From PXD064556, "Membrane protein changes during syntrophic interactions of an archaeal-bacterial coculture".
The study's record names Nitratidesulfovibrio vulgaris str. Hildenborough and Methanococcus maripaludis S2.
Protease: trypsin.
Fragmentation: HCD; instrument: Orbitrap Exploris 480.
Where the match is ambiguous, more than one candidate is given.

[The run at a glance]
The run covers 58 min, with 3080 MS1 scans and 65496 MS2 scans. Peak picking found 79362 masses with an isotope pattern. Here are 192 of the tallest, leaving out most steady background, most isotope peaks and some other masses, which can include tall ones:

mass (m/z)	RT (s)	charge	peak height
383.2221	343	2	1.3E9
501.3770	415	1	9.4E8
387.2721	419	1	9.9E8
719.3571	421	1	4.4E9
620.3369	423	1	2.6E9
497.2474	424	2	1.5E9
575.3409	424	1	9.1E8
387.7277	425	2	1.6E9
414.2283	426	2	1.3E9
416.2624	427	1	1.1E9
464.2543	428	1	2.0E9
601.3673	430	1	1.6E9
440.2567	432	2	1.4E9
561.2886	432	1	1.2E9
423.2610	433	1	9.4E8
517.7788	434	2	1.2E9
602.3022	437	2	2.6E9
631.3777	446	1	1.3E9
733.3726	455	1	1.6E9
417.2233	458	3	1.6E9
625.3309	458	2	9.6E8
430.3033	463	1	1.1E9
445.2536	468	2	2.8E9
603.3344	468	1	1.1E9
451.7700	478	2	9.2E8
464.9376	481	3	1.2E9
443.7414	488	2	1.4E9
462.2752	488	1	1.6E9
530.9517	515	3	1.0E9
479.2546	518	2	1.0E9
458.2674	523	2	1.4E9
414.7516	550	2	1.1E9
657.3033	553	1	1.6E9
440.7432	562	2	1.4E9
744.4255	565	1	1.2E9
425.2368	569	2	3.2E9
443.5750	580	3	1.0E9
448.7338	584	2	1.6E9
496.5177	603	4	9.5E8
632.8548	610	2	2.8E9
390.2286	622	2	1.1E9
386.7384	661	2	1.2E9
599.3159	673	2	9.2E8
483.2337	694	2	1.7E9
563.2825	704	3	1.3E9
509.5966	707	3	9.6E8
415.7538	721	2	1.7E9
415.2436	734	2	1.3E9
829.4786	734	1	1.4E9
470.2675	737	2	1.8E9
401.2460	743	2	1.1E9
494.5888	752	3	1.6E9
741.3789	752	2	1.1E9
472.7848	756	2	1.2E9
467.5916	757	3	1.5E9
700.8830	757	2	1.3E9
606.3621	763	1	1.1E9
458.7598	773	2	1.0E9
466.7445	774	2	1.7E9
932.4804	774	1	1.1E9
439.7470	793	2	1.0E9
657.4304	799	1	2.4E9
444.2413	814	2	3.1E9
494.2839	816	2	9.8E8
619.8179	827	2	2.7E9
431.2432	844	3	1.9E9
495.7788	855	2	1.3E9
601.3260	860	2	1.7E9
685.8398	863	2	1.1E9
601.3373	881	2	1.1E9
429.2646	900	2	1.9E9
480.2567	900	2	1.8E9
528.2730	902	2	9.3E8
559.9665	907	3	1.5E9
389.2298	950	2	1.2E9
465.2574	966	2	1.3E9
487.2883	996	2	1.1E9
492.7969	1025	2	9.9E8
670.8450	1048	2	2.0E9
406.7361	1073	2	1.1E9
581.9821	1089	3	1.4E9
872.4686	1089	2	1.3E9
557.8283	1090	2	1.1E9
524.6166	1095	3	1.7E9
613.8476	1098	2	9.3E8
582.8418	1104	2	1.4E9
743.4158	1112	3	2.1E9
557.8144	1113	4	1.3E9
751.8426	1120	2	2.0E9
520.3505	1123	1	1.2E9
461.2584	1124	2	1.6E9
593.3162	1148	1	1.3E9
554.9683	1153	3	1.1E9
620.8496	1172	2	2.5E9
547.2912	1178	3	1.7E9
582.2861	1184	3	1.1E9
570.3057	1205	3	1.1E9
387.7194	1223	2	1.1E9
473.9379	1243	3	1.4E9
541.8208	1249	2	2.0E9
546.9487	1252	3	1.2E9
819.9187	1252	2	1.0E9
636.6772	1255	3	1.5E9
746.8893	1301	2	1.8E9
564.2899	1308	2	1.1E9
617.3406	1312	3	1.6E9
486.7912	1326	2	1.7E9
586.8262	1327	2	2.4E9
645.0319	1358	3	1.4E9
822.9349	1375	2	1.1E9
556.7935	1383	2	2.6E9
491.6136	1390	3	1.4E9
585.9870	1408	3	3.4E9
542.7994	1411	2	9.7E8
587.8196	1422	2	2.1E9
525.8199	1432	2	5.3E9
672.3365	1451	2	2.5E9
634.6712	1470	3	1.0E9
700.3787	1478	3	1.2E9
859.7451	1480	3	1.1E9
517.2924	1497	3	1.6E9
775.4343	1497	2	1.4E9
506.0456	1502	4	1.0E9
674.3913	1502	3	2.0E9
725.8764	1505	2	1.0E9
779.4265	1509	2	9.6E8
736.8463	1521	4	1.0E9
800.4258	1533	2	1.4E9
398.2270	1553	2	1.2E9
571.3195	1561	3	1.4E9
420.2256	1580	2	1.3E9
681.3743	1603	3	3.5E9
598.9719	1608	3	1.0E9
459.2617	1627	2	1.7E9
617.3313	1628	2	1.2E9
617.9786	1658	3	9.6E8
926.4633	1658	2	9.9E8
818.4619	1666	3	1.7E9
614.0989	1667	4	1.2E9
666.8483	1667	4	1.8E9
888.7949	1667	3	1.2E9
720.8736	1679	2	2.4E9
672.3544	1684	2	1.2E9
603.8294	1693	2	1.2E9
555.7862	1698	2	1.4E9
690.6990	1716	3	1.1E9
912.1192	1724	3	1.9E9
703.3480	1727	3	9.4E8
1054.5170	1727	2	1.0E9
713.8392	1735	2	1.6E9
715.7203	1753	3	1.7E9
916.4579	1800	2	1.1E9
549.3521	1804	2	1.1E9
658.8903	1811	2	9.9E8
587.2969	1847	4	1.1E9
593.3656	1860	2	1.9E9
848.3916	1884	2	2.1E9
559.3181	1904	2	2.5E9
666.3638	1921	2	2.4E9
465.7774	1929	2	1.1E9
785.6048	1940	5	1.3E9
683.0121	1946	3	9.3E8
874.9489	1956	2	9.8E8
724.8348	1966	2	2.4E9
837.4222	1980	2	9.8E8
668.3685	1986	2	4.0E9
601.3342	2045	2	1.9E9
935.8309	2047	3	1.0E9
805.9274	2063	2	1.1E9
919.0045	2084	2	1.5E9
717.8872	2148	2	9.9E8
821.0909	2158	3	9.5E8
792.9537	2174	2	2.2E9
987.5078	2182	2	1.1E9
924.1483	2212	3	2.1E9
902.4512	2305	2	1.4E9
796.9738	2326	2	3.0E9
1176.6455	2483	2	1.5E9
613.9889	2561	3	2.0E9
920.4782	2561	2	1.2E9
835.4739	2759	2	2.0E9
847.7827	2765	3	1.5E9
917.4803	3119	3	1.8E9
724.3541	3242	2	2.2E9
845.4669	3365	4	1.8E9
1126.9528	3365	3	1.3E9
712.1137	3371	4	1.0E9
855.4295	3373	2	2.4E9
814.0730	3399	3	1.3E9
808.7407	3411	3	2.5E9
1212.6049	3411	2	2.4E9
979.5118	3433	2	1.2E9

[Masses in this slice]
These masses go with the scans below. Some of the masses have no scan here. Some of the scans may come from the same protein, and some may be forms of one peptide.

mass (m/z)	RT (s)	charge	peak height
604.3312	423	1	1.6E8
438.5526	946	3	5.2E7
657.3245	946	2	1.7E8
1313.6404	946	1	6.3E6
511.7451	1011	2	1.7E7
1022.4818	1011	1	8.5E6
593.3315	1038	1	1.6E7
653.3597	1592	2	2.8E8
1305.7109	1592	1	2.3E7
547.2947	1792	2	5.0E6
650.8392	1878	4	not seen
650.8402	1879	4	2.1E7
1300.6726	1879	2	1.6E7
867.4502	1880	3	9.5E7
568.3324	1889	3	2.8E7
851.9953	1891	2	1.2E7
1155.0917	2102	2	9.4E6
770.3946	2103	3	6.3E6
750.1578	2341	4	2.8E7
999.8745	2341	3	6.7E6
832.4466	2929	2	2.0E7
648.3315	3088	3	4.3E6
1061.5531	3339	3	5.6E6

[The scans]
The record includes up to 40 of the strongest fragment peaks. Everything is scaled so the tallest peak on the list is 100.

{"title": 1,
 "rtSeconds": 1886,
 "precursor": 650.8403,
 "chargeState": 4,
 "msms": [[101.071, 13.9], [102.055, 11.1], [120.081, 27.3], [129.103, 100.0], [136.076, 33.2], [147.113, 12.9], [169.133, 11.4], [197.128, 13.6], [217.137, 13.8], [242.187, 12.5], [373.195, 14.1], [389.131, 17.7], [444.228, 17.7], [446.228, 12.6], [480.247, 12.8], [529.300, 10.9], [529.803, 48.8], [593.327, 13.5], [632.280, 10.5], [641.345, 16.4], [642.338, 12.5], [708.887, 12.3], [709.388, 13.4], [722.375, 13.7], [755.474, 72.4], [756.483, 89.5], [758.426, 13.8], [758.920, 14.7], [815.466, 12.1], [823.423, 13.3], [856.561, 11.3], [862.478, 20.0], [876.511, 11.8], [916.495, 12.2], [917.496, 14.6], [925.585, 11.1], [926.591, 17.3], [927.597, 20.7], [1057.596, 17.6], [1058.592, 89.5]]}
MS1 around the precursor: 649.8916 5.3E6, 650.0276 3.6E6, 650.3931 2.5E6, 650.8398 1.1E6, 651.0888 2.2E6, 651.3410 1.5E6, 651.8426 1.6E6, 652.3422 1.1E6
Leading candidate: YKDAFQVEEGKVVVNATEIGFEK
Certainty: 60%
What each peak is:
101.071: immonium Q
102.055: immonium E
120.081: immonium F
129.103: y1-18
136.076: immonium Y
147.113: y1
480.247: y4
593.327: y5
708.887: y13-17^2
709.388: y13-17^2 M+1
722.375: y6
823.423: y7

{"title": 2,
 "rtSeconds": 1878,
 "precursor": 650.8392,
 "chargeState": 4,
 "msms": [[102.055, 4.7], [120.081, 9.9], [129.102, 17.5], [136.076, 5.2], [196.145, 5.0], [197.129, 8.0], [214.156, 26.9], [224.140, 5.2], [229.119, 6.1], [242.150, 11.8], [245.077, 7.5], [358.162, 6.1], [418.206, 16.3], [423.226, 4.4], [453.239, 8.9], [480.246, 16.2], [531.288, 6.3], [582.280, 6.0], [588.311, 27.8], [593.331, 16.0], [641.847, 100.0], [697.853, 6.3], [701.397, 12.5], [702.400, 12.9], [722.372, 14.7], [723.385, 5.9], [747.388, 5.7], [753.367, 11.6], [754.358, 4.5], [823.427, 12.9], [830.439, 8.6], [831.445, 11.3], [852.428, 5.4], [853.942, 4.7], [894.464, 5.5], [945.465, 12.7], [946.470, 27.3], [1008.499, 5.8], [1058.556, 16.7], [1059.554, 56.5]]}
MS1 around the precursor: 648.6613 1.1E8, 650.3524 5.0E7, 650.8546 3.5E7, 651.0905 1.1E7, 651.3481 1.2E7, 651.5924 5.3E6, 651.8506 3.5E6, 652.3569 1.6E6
Leading candidate: YKDAFQVEEGKVVVNATEIGFEK
Certainty: 99%
What each peak is:
102.055: immonium E
120.081: immonium F
129.102: y1-18
136.076: immonium Y
358.162: int VEE
418.206: b7-17^2
423.226: y3
480.246: y4
593.331: y5
697.853: b12^2
722.372: y6
747.388: b13^2
753.367: b6
823.427: y7
852.428: b7
853.942: b15^2
894.464: y8
1008.499: y9
Probable co-eluting peptide: QILDELGIGGER [z=2] - b2 242.150, y5 531.288, y6 588.311, y7 701.397, y8 830.439, y9 945.465, y10 1058.556

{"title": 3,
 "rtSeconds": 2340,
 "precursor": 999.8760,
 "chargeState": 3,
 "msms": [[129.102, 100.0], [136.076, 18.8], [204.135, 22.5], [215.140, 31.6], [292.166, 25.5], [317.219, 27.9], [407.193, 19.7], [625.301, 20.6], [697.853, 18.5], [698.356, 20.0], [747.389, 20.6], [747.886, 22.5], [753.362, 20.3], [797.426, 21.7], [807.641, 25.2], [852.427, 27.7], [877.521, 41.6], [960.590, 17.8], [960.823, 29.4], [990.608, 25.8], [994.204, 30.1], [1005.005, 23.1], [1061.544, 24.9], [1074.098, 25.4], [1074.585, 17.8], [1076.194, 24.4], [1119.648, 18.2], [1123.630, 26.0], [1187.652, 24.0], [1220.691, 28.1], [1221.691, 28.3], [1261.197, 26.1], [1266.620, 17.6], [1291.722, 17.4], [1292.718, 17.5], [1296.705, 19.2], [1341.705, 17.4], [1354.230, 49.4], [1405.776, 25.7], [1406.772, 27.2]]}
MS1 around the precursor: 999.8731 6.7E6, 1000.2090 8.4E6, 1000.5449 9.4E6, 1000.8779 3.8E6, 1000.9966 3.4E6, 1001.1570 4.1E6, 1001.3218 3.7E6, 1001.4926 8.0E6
Against scan 2, the neutral mass is about 397.28 Da heavier. Recurring here: that scan's b6, b7, b12^2 and b13^2. Moved by the same mass: scan 2's y4 to 877.521 (y8 here), y5 to 990.608 (y9 here), y6 to 1119.648 (y10 here), y7 to 1220.691 (y11 here), y8 to 1291.722 (y12 here).
Leading candidate: YKDAFQVEEGKVVVNATEIGFEKVLGK
Certainty: 99%
What each peak is:
129.102: y1-18
136.076: immonium Y
204.135: y2
292.166: b2
317.219: y3
407.193: b3
625.301: b5
697.853: b12^2
698.356: b12^2 M+1
747.389: b13^2
747.886: b13^2 M+1
753.362: b6
852.427: b7
877.521: y8
990.608: y9
994.204: precursor-17^3
1119.648: y10
1220.691: y11
1221.691: y11 M+1
1291.722: y12
1292.718: y12 M+1
1405.776: y13
1406.772: y13 M+1

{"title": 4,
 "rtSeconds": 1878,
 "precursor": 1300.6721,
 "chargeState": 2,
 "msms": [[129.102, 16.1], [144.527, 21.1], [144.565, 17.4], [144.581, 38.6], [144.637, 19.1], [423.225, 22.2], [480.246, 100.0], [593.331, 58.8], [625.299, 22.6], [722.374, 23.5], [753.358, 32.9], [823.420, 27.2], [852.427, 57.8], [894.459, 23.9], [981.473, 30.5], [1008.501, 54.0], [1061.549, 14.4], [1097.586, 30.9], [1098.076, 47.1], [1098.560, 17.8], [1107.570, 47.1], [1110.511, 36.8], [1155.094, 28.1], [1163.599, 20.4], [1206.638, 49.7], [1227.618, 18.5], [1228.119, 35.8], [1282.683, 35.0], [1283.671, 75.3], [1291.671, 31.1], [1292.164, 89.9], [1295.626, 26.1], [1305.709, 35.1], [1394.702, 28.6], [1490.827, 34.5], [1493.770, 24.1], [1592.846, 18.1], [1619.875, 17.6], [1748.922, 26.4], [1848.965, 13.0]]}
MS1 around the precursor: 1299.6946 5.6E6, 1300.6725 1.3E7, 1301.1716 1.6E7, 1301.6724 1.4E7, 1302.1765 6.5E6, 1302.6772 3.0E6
The same neutral mass as scan 2, at another charge and at about the same time. Shared peaks include that scan's b7, y3, y4, y5, y6, y7, y8 and y9.
Leading candidate: YKDAFQVEEGKVVVNATEIGFEK
Certainty: 99%
What each peak is:
129.102: y1-18
423.225: y3
480.246: y4
593.331: y5
625.299: b5
722.374: y6
753.358: b6
823.420: y7
852.427: b7
894.459: y8
981.473: b8
1008.501: y9
1097.586: y20^2
1107.570: y10
1110.511: b9
1155.094: y21^2
1206.638: y11
1227.618: b22^2
1228.119: b22^2 M+1
1291.671: precursor-18^2
1292.164: precursor-17^2
1295.626: b11
1305.709: y12
1394.702: b12
1490.827: y14
1493.770: b13
1592.846: b14
1619.875: y15
1748.922: y16

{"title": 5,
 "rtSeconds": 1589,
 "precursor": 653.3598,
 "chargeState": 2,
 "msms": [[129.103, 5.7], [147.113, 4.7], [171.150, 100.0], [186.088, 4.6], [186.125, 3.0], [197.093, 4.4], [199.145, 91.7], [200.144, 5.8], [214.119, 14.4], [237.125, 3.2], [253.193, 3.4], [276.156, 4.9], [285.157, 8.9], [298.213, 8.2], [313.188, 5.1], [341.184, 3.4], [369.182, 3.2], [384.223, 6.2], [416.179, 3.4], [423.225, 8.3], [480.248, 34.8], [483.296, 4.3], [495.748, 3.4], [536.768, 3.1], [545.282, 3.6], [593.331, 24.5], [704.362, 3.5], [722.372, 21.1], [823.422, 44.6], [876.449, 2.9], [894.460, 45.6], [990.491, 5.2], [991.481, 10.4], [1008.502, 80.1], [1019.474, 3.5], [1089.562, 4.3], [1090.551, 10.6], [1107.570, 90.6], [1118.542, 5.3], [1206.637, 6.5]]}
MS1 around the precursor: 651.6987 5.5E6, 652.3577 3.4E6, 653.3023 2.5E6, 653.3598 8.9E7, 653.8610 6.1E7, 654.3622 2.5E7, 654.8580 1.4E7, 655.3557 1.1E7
Compared with scan 2, this peptide measures about 1294.62 Da lighter. The peaks in common include that scan's y3, y4, y5, y6, y7, y8 and y9.
Leading candidate: VVVNATEIGFEK
Certainty: 99%
What each peak is:
129.103: y1-18
147.113: y1
171.150: a2
186.088: int NA
186.125: int VN-28
199.145: b2
214.119: int VN
276.156: y2
285.157: int VNA
298.213: b3
313.188: int VVN
384.223: int VVNA
416.179: int NATE
423.225: y3
480.248: y4
483.296: b5
495.748: y9-18^2
545.282: y10-18^2
593.331: y5
704.362: y6-18
722.372: y6
823.422: y7
876.449: y8-18
894.460: y8
990.491: y9-18
991.481: y9-17
1008.502: y9
1089.562: y10-18
1090.551: y10-17
1107.570: y10
1206.637: y11

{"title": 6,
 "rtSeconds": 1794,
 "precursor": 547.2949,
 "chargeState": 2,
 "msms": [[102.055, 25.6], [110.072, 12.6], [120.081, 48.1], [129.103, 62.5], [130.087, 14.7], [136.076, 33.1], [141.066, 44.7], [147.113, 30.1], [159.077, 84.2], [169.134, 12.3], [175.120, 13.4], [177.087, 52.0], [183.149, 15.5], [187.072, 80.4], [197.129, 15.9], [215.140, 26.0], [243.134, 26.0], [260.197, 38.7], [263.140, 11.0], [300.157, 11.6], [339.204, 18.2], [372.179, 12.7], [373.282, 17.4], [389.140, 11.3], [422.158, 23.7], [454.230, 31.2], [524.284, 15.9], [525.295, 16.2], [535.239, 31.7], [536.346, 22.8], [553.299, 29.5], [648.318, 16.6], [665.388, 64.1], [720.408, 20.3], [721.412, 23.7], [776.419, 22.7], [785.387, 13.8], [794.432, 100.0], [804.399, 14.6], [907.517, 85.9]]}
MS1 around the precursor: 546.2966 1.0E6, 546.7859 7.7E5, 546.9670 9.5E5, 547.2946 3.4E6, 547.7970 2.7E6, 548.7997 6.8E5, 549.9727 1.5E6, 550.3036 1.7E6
Leading candidate: GELEEYILK
Certainty: 99%
What each peak is:
102.055: immonium E
129.103: y1-18
130.087: y1-17
136.076: immonium Y
147.113: y1
159.077: a2
187.072: b2
215.140: int EL-28
243.134: int EL
260.197: y2
300.157: b3
372.179: int ELE
373.282: y3
422.158: int EEY
535.239: int LEEY
536.346: y4
665.388: y5
776.419: y6-18
794.432: y6
907.517: y7

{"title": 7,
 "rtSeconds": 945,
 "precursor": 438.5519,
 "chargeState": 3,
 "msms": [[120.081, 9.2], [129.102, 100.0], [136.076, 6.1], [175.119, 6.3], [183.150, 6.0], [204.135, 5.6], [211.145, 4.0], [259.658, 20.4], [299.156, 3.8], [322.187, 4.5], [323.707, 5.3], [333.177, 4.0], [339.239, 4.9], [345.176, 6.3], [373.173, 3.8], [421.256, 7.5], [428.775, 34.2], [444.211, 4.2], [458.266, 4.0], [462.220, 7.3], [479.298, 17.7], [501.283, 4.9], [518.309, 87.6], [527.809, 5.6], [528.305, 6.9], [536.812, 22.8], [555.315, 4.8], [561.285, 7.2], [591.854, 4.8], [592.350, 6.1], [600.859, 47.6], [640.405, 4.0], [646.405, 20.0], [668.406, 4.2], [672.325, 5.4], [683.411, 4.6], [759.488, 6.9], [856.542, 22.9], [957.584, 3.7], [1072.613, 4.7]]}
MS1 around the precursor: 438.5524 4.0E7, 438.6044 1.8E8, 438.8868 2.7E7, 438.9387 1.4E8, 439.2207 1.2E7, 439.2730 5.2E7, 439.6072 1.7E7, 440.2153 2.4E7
Relative to scan 4, the neutral mass is about 1286.70 Da lighter. Moved by the same mass: scan 4's y14 to 204.135 (y2 here), y15 to 333.177 (y3 here), y16 to 462.220 (y4 here).
Leading candidate: YKDAFQVEEGK
Certainty: 90%
What each peak is:
120.081: immonium F
129.102: y1-18
136.076: immonium Y
204.135: y2
333.177: y3
345.176: y6^2
444.211: y4-18
462.220: y4
561.285: y5
672.325: y6-17
Probable co-eluting peptide: IKDTPIKPVFR [z=3] - y1 175.119, y2 322.187, y3 421.256, y4 518.309, b5 555.315, y5 646.405, y6 759.488, y7 856.542, y8 957.584, y9 1072.613

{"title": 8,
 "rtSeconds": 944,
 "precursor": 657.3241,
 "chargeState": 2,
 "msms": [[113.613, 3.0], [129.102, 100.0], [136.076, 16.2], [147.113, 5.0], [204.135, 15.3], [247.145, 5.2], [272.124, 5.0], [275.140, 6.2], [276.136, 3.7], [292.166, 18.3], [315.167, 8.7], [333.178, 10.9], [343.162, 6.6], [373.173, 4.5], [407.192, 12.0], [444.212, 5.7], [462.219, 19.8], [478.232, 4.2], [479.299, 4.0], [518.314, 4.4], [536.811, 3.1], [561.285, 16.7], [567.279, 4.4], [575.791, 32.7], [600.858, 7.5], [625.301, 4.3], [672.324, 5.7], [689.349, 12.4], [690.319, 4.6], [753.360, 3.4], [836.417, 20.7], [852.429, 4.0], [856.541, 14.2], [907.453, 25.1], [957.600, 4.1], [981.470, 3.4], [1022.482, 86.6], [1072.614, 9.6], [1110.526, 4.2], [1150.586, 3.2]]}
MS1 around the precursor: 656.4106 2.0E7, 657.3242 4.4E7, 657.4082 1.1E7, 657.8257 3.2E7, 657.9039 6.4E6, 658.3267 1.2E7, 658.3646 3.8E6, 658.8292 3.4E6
Same neutral mass as scan 7, at another charge and at about the same time. Recurring here: that scan's y2, y3, y4 and y5.
Leading candidate: YKDAFQVEEGK
Certainty: 99%
What each peak is:
129.102: y1-18
136.076: immonium Y
147.113: y1
204.135: y2
275.140: b2-17
276.136: int FQ
292.166: b2
315.167: y3-18
333.178: y3
407.192: b3
444.212: y4-18
462.219: y4
478.232: b4
561.285: y5
567.279: y10-17^2
575.791: y10^2
625.301: b5
672.324: y6-17
689.349: y6
753.360: b6
836.417: y7
852.429: b7
907.453: y8
981.470: b8
1022.482: y9
1150.586: y10

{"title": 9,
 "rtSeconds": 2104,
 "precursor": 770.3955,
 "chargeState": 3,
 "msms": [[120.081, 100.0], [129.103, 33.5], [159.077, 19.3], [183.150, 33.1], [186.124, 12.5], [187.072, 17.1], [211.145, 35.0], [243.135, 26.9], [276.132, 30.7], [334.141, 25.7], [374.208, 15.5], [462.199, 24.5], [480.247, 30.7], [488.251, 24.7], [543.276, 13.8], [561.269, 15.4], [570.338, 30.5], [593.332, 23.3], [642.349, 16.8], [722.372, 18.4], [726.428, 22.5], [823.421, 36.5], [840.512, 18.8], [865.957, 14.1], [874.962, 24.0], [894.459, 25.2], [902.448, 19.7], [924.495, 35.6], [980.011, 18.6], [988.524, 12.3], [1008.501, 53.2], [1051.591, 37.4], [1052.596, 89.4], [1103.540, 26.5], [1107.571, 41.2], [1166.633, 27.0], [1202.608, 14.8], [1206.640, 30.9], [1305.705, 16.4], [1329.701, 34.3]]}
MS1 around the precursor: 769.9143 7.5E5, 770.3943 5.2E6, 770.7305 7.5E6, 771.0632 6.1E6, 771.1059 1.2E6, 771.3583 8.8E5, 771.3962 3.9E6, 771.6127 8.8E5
Compared with scan 2, the neutral mass is about 291.16 Da lighter. Shared peaks include that scan's y4, y5, y6, y7, y8 and y9. Moved by the same mass: that scan's b6 to 462.199 (b4 here), b7 to 561.269 (b5 here).
Leading candidate: DAFQVEEGKVVVNATEIGFEK
Certainty: 99%
What each peak is:
120.081: immonium F
129.103: y1-18
159.077: a2
186.124: int GK
187.072: b2
243.135: int EI
276.132: int FQ
334.141: b3
462.199: b4
480.247: y4
561.269: b5
593.332: y5
722.372: y6
823.421: y7
865.957: y16-18^2
874.962: y16^2
894.459: y8
924.495: y17^2
980.011: y18-17^2
988.524: y18^2
1008.501: y9
1103.540: b10
1107.571: y10
1202.608: b11
1206.640: y11
1305.705: y12

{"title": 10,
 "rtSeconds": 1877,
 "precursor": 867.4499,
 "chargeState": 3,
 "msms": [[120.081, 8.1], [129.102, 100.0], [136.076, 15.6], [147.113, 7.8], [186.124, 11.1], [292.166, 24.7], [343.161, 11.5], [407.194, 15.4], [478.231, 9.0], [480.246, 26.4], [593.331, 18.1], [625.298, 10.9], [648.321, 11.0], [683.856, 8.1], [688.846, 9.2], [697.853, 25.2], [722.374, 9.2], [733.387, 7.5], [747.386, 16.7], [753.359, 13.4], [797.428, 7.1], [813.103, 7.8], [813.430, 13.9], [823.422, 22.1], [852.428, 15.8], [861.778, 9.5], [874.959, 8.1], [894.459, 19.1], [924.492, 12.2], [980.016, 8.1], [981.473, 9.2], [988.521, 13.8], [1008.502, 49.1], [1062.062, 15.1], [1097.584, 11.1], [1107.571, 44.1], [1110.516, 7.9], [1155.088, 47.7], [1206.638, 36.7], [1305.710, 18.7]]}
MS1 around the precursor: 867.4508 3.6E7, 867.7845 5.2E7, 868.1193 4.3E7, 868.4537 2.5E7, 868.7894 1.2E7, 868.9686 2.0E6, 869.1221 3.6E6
The same neutral mass as scan 2, at another charge and at about the same time. Recurring here: scan 2's b12^2, b13^2, y4, y5, y6, y7, y8 and y9.
Leading candidate: YKDAFQVEEGKVVVNATEIGFEK
Certainty: 99%
What each peak is:
120.081: immonium F
129.102: y1-18
136.076: immonium Y
147.113: y1
186.124: int GK
292.166: b2
407.194: b3
478.231: b4
480.246: y4
593.331: y5
625.298: b5
648.321: b11^2
688.846: b12-18^2
697.853: b12^2
722.374: y6
747.386: b13^2
753.359: b6
823.422: y7
852.428: b7
861.778: precursor-17^3
874.959: y16^2
894.459: y8
924.492: y17^2
980.016: y18-17^2
981.473: b8
988.521: y18^2
1008.502: y9
1062.062: y19^2
1097.584: y20^2
1107.571: y10
1110.516: b9
1155.088: y21^2
1206.638: y11
1305.710: y12

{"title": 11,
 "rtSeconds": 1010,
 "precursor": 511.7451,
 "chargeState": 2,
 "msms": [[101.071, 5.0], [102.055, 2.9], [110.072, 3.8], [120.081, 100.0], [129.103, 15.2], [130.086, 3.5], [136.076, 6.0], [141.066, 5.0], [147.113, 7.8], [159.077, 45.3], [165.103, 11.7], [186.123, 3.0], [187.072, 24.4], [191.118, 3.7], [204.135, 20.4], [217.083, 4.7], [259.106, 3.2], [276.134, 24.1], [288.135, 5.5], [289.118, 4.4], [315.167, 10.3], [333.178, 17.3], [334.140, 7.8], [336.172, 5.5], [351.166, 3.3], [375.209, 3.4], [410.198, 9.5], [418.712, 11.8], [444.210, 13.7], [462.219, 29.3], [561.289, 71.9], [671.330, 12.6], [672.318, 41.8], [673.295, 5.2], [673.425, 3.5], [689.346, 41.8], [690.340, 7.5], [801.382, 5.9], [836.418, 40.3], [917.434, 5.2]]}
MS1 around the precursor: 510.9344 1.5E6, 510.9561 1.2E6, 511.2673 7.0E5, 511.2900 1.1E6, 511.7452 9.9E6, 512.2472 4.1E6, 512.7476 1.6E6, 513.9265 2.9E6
Against scan 8, the neutral mass is about 291.16 Da lighter. Recurring here: that scan's y1, y2, y3, y4, y5, y6 and y7. Moved by the same mass: scan 8's b4 to 187.072 (b2 here), b5 to 334.140 (b3 here).
Leading candidate: DAFQVEEGK
Certainty: 99%
What each peak is:
101.071: immonium Q
102.055: immonium E
120.081: immonium F
129.103: y1-18
130.086: y1-17
147.113: y1
159.077: a2
186.123: y2-18
187.072: b2
204.135: y2
276.134: int FQ
315.167: y3-18
333.178: y3
334.140: b3
336.172: y6-18^2
410.198: y7-17^2
418.712: y7^2
444.210: y4-18
462.219: y4
561.289: y5
672.318: y6-17
689.346: y6
836.418: y7

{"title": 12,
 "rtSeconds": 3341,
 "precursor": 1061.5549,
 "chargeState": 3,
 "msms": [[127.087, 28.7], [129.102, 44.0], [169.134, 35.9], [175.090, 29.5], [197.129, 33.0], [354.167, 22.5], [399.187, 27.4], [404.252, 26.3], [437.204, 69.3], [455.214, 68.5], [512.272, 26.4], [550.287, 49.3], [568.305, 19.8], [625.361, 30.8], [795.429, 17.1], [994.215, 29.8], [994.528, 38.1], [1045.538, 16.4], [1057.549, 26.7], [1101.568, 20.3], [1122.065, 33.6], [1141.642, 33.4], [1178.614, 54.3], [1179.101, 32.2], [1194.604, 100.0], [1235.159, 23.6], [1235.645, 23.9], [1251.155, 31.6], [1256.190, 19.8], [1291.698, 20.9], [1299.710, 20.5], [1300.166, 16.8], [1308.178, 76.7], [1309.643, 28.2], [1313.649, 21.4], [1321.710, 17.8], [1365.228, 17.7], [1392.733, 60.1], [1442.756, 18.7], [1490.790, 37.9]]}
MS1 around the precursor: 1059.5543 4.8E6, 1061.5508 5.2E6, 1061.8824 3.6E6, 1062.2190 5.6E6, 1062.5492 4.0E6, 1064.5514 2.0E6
Leading candidate: [Gln->pyro-Glu]-QLETINIGELEEYILKYKDAFQVEEGK
Certainty: 90%
What each peak is:
129.102: y1-18
197.129: a2
354.167: b3
437.204: b4-18
455.214: b4
550.287: b5-18
568.305: b5
795.429: b7
1101.568: y18^2
1194.604: y20^2
1251.155: y21^2
1308.178: y22^2
1313.649: y11

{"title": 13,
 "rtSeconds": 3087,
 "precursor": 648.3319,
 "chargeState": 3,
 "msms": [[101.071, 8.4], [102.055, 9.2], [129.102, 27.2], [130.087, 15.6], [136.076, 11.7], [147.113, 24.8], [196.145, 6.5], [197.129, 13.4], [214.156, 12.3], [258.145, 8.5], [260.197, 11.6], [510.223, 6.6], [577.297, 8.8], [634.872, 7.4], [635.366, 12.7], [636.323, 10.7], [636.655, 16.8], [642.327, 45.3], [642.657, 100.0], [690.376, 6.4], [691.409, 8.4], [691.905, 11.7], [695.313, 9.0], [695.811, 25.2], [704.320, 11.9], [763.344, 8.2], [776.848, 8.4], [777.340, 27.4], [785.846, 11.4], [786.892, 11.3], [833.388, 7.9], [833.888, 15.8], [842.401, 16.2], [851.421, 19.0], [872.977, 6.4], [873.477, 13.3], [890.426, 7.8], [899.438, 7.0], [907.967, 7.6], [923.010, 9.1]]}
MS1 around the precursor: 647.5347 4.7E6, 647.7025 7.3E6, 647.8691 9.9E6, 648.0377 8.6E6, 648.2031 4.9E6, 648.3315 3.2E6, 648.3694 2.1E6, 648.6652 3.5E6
Leading candidate: QLETINIGELEEYILK and a calcium ion in place of two protons (+37.947 Da), position not fixed by the fragments
Certainty: 40%
What each peak is:
101.071: a1
102.055: immonium E
129.102: y1-18
130.087: y1-17
136.076: immonium Y
147.113: y1
214.156: a2
260.197: y2
642.327: precursor-18^3
642.657: precursor-17^3
786.892: y13^2
842.401: y14-18^2
851.421: y14^2
899.438: y15-17^2
907.967: y15^2

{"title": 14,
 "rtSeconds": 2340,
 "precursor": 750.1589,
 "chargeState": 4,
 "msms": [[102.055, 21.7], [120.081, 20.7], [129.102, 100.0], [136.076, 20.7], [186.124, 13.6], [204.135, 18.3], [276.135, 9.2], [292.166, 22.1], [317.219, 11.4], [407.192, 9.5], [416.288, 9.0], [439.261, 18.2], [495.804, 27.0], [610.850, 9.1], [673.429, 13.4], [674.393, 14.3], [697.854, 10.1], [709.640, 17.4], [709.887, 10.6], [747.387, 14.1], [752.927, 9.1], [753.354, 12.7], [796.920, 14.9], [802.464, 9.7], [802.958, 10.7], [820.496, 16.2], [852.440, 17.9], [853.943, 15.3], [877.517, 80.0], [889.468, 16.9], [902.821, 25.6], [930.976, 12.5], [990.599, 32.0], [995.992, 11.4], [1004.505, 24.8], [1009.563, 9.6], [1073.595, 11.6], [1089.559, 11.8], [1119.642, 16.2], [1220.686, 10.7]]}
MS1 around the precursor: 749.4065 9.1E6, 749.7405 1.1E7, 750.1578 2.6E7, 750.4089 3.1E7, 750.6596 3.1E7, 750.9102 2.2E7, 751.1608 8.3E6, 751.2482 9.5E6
Same neutral mass as scan 3, in a different charge state and at about the same time. The peaks in common include that scan's b12^2, b13^2, y2, y3, y8, y9, y10 and y11.
Leading candidate: YKDAFQVEEGKVVVNATEIGFEKVLGK
Certainty: 99%
What each peak is:
102.055: immonium E
120.081: immonium F
129.102: y1-18
136.076: immonium Y
186.124: y2-18
204.135: y2
276.135: int FQ
292.166: b2
317.219: y3
407.192: b3
416.288: y4
439.261: y8^2
495.804: y9^2
610.850: y11^2
673.429: y6
697.854: b12^2
747.387: b13^2
752.927: y14^2
753.354: b6
796.920: b14^2
802.464: y15^2
802.958: y15^2 M+1
820.496: y7
853.943: b15^2
877.517: y8
889.468: b16^2
902.821: y25^3
930.976: b17-18^2
990.599: y9
995.992: b18-17^2
1004.505: b18^2
1073.595: y20^2
1089.559: b20^2
1119.642: y10
1220.686: y11

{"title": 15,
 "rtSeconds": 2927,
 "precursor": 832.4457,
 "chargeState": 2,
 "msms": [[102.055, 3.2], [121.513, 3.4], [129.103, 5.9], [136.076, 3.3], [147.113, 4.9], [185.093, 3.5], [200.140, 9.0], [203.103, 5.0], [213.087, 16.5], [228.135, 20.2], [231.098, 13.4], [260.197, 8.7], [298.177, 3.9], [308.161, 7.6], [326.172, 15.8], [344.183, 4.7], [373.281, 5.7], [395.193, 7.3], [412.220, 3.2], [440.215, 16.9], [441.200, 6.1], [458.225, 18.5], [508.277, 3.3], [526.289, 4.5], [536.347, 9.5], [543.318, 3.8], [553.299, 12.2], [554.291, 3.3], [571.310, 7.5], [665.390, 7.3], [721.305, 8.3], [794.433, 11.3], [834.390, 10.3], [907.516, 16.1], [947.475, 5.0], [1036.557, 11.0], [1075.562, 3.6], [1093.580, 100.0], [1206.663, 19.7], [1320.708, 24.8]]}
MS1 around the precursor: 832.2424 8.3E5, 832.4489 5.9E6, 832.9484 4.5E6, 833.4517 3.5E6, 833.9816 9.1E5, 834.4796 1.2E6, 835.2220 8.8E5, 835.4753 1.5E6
Against scan 6, the neutral mass is about 570.30 Da heavier. Recurring here: scan 6's y1, y2, y3, y4, y5, y6 and y7.
Leading candidate: ETINIGELEEYILK
Certainty: 99%
What each peak is:
102.055: a1
129.103: y1-18
136.076: immonium Y
147.113: y1
200.140: int IN-28
203.103: a2
213.087: b2-18
228.135: int IN
231.098: b2
260.197: y2
326.172: b3-18
344.183: b3
373.281: y3
440.215: b4-18
441.200: b4-17
458.225: b4
536.347: y4
543.318: a5
553.299: b5-18
571.310: b5
665.390: y5
794.433: y6
907.516: y7
1036.557: y8
1075.562: y9-18
1093.580: y9
1206.663: y10
1320.708: y11

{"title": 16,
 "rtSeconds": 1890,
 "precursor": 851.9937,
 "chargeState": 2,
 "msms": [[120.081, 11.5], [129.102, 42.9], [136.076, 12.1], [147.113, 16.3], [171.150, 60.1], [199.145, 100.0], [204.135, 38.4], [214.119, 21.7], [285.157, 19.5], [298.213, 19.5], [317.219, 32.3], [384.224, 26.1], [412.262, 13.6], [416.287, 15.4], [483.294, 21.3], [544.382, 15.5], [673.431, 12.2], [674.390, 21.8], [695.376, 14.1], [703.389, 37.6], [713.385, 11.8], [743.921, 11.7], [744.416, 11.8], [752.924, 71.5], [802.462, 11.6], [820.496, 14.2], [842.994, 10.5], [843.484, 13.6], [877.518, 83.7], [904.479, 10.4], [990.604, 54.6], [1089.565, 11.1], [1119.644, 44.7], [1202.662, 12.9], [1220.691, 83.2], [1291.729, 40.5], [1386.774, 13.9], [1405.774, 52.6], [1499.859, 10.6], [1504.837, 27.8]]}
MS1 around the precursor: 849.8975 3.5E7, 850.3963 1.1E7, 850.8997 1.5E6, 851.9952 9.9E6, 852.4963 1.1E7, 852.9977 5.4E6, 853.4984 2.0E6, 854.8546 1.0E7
Relative to scan 5, the neutral mass is about 397.27 Da heavier. The peaks in common include that scan's b2, b3, b5 and y1. Moved by the same mass: scan 5's y2 to 673.431 (y6 here), y3 to 820.496 (y7 here), y4 to 877.518 (y8 here), y5 to 990.604 (y9 here), y6 to 1119.644 (y10 here).
Leading candidate: VVVNATEIGFEKVLGK
Certainty: 99%
What each peak is:
120.081: immonium F
129.102: y1-18
147.113: y1
171.150: a2
199.145: b2
204.135: y2
214.119: int VN
285.157: int VNA
298.213: b3
317.219: y3
384.224: int VVNA
412.262: b4
416.287: y4
483.294: b5
544.382: y5
673.431: y6
695.376: b7-18
703.389: y13^2
713.385: b7
743.921: y14-18^2
744.416: y14-17^2
752.924: y14^2
802.462: y15^2
820.496: y7
842.994: precursor-18^2
843.484: precursor-17^2
877.518: y8
990.604: y9
1119.644: y10
1220.691: y11
1291.729: y12
1386.774: b13
1405.774: y13
1499.859: b14
1504.837: y14

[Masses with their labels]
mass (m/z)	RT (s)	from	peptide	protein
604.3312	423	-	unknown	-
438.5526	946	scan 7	YKDAFQVEEGK	rpl15
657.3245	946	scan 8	YKDAFQVEEGK	rpl15
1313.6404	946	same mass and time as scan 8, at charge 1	YKDAFQVEEGK	rpl15
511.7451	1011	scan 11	DAFQVEEGK	rpl15
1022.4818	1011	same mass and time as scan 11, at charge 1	DAFQVEEGK	rpl15
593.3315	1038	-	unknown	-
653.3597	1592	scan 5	VVVNATEIGFEK	rpl15
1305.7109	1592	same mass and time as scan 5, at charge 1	VVVNATEIGFEK	rpl15
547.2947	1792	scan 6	GELEEYILK	rpl15
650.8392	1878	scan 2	YKDAFQVEEGKVVVNATEIGFEK	rpl15
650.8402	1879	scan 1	YKDAFQVEEGKVVVNATEIGFEK (uncertain)	rpl15, if the peptide is right
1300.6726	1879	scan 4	YKDAFQVEEGKVVVNATEIGFEK	rpl15
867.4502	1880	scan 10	YKDAFQVEEGKVVVNATEIGFEK	rpl15
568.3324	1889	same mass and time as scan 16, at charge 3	VVVNATEIGFEKVLGK	rpl15
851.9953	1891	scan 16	VVVNATEIGFEKVLGK	rpl15
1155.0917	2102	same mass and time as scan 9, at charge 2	DAFQVEEGKVVVNATEIGFEK	rpl15
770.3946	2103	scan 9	DAFQVEEGKVVVNATEIGFEK	rpl15
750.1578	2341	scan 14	YKDAFQVEEGKVVVNATEIGFEKVLGK	rpl15
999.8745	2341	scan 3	YKDAFQVEEGKVVVNATEIGFEKVLGK	rpl15
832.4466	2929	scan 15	ETINIGELEEYILK	rpl15
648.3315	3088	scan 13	QLETINIGELEEYILK plus a calcium ion in place of two protons (+37.947 Da), site not determined (only a guess)	rpl15, if the peptide is right
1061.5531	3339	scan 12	[Gln->pyro-Glu]-QLETINIGELEEYILKYKDAFQVEEGK	rpl15

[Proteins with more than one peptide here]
- Scans 2, 3, 4, 5, 6, 7, 8, 9, 10, 11, 12, 14, 15 and 16: 10 peptides of Large ribosomal subunit protein uL15 (rpl15, Q6LXD1). These scans cover residues 69-111 of its 143 residues. Scans 1 and 13 may belong here too.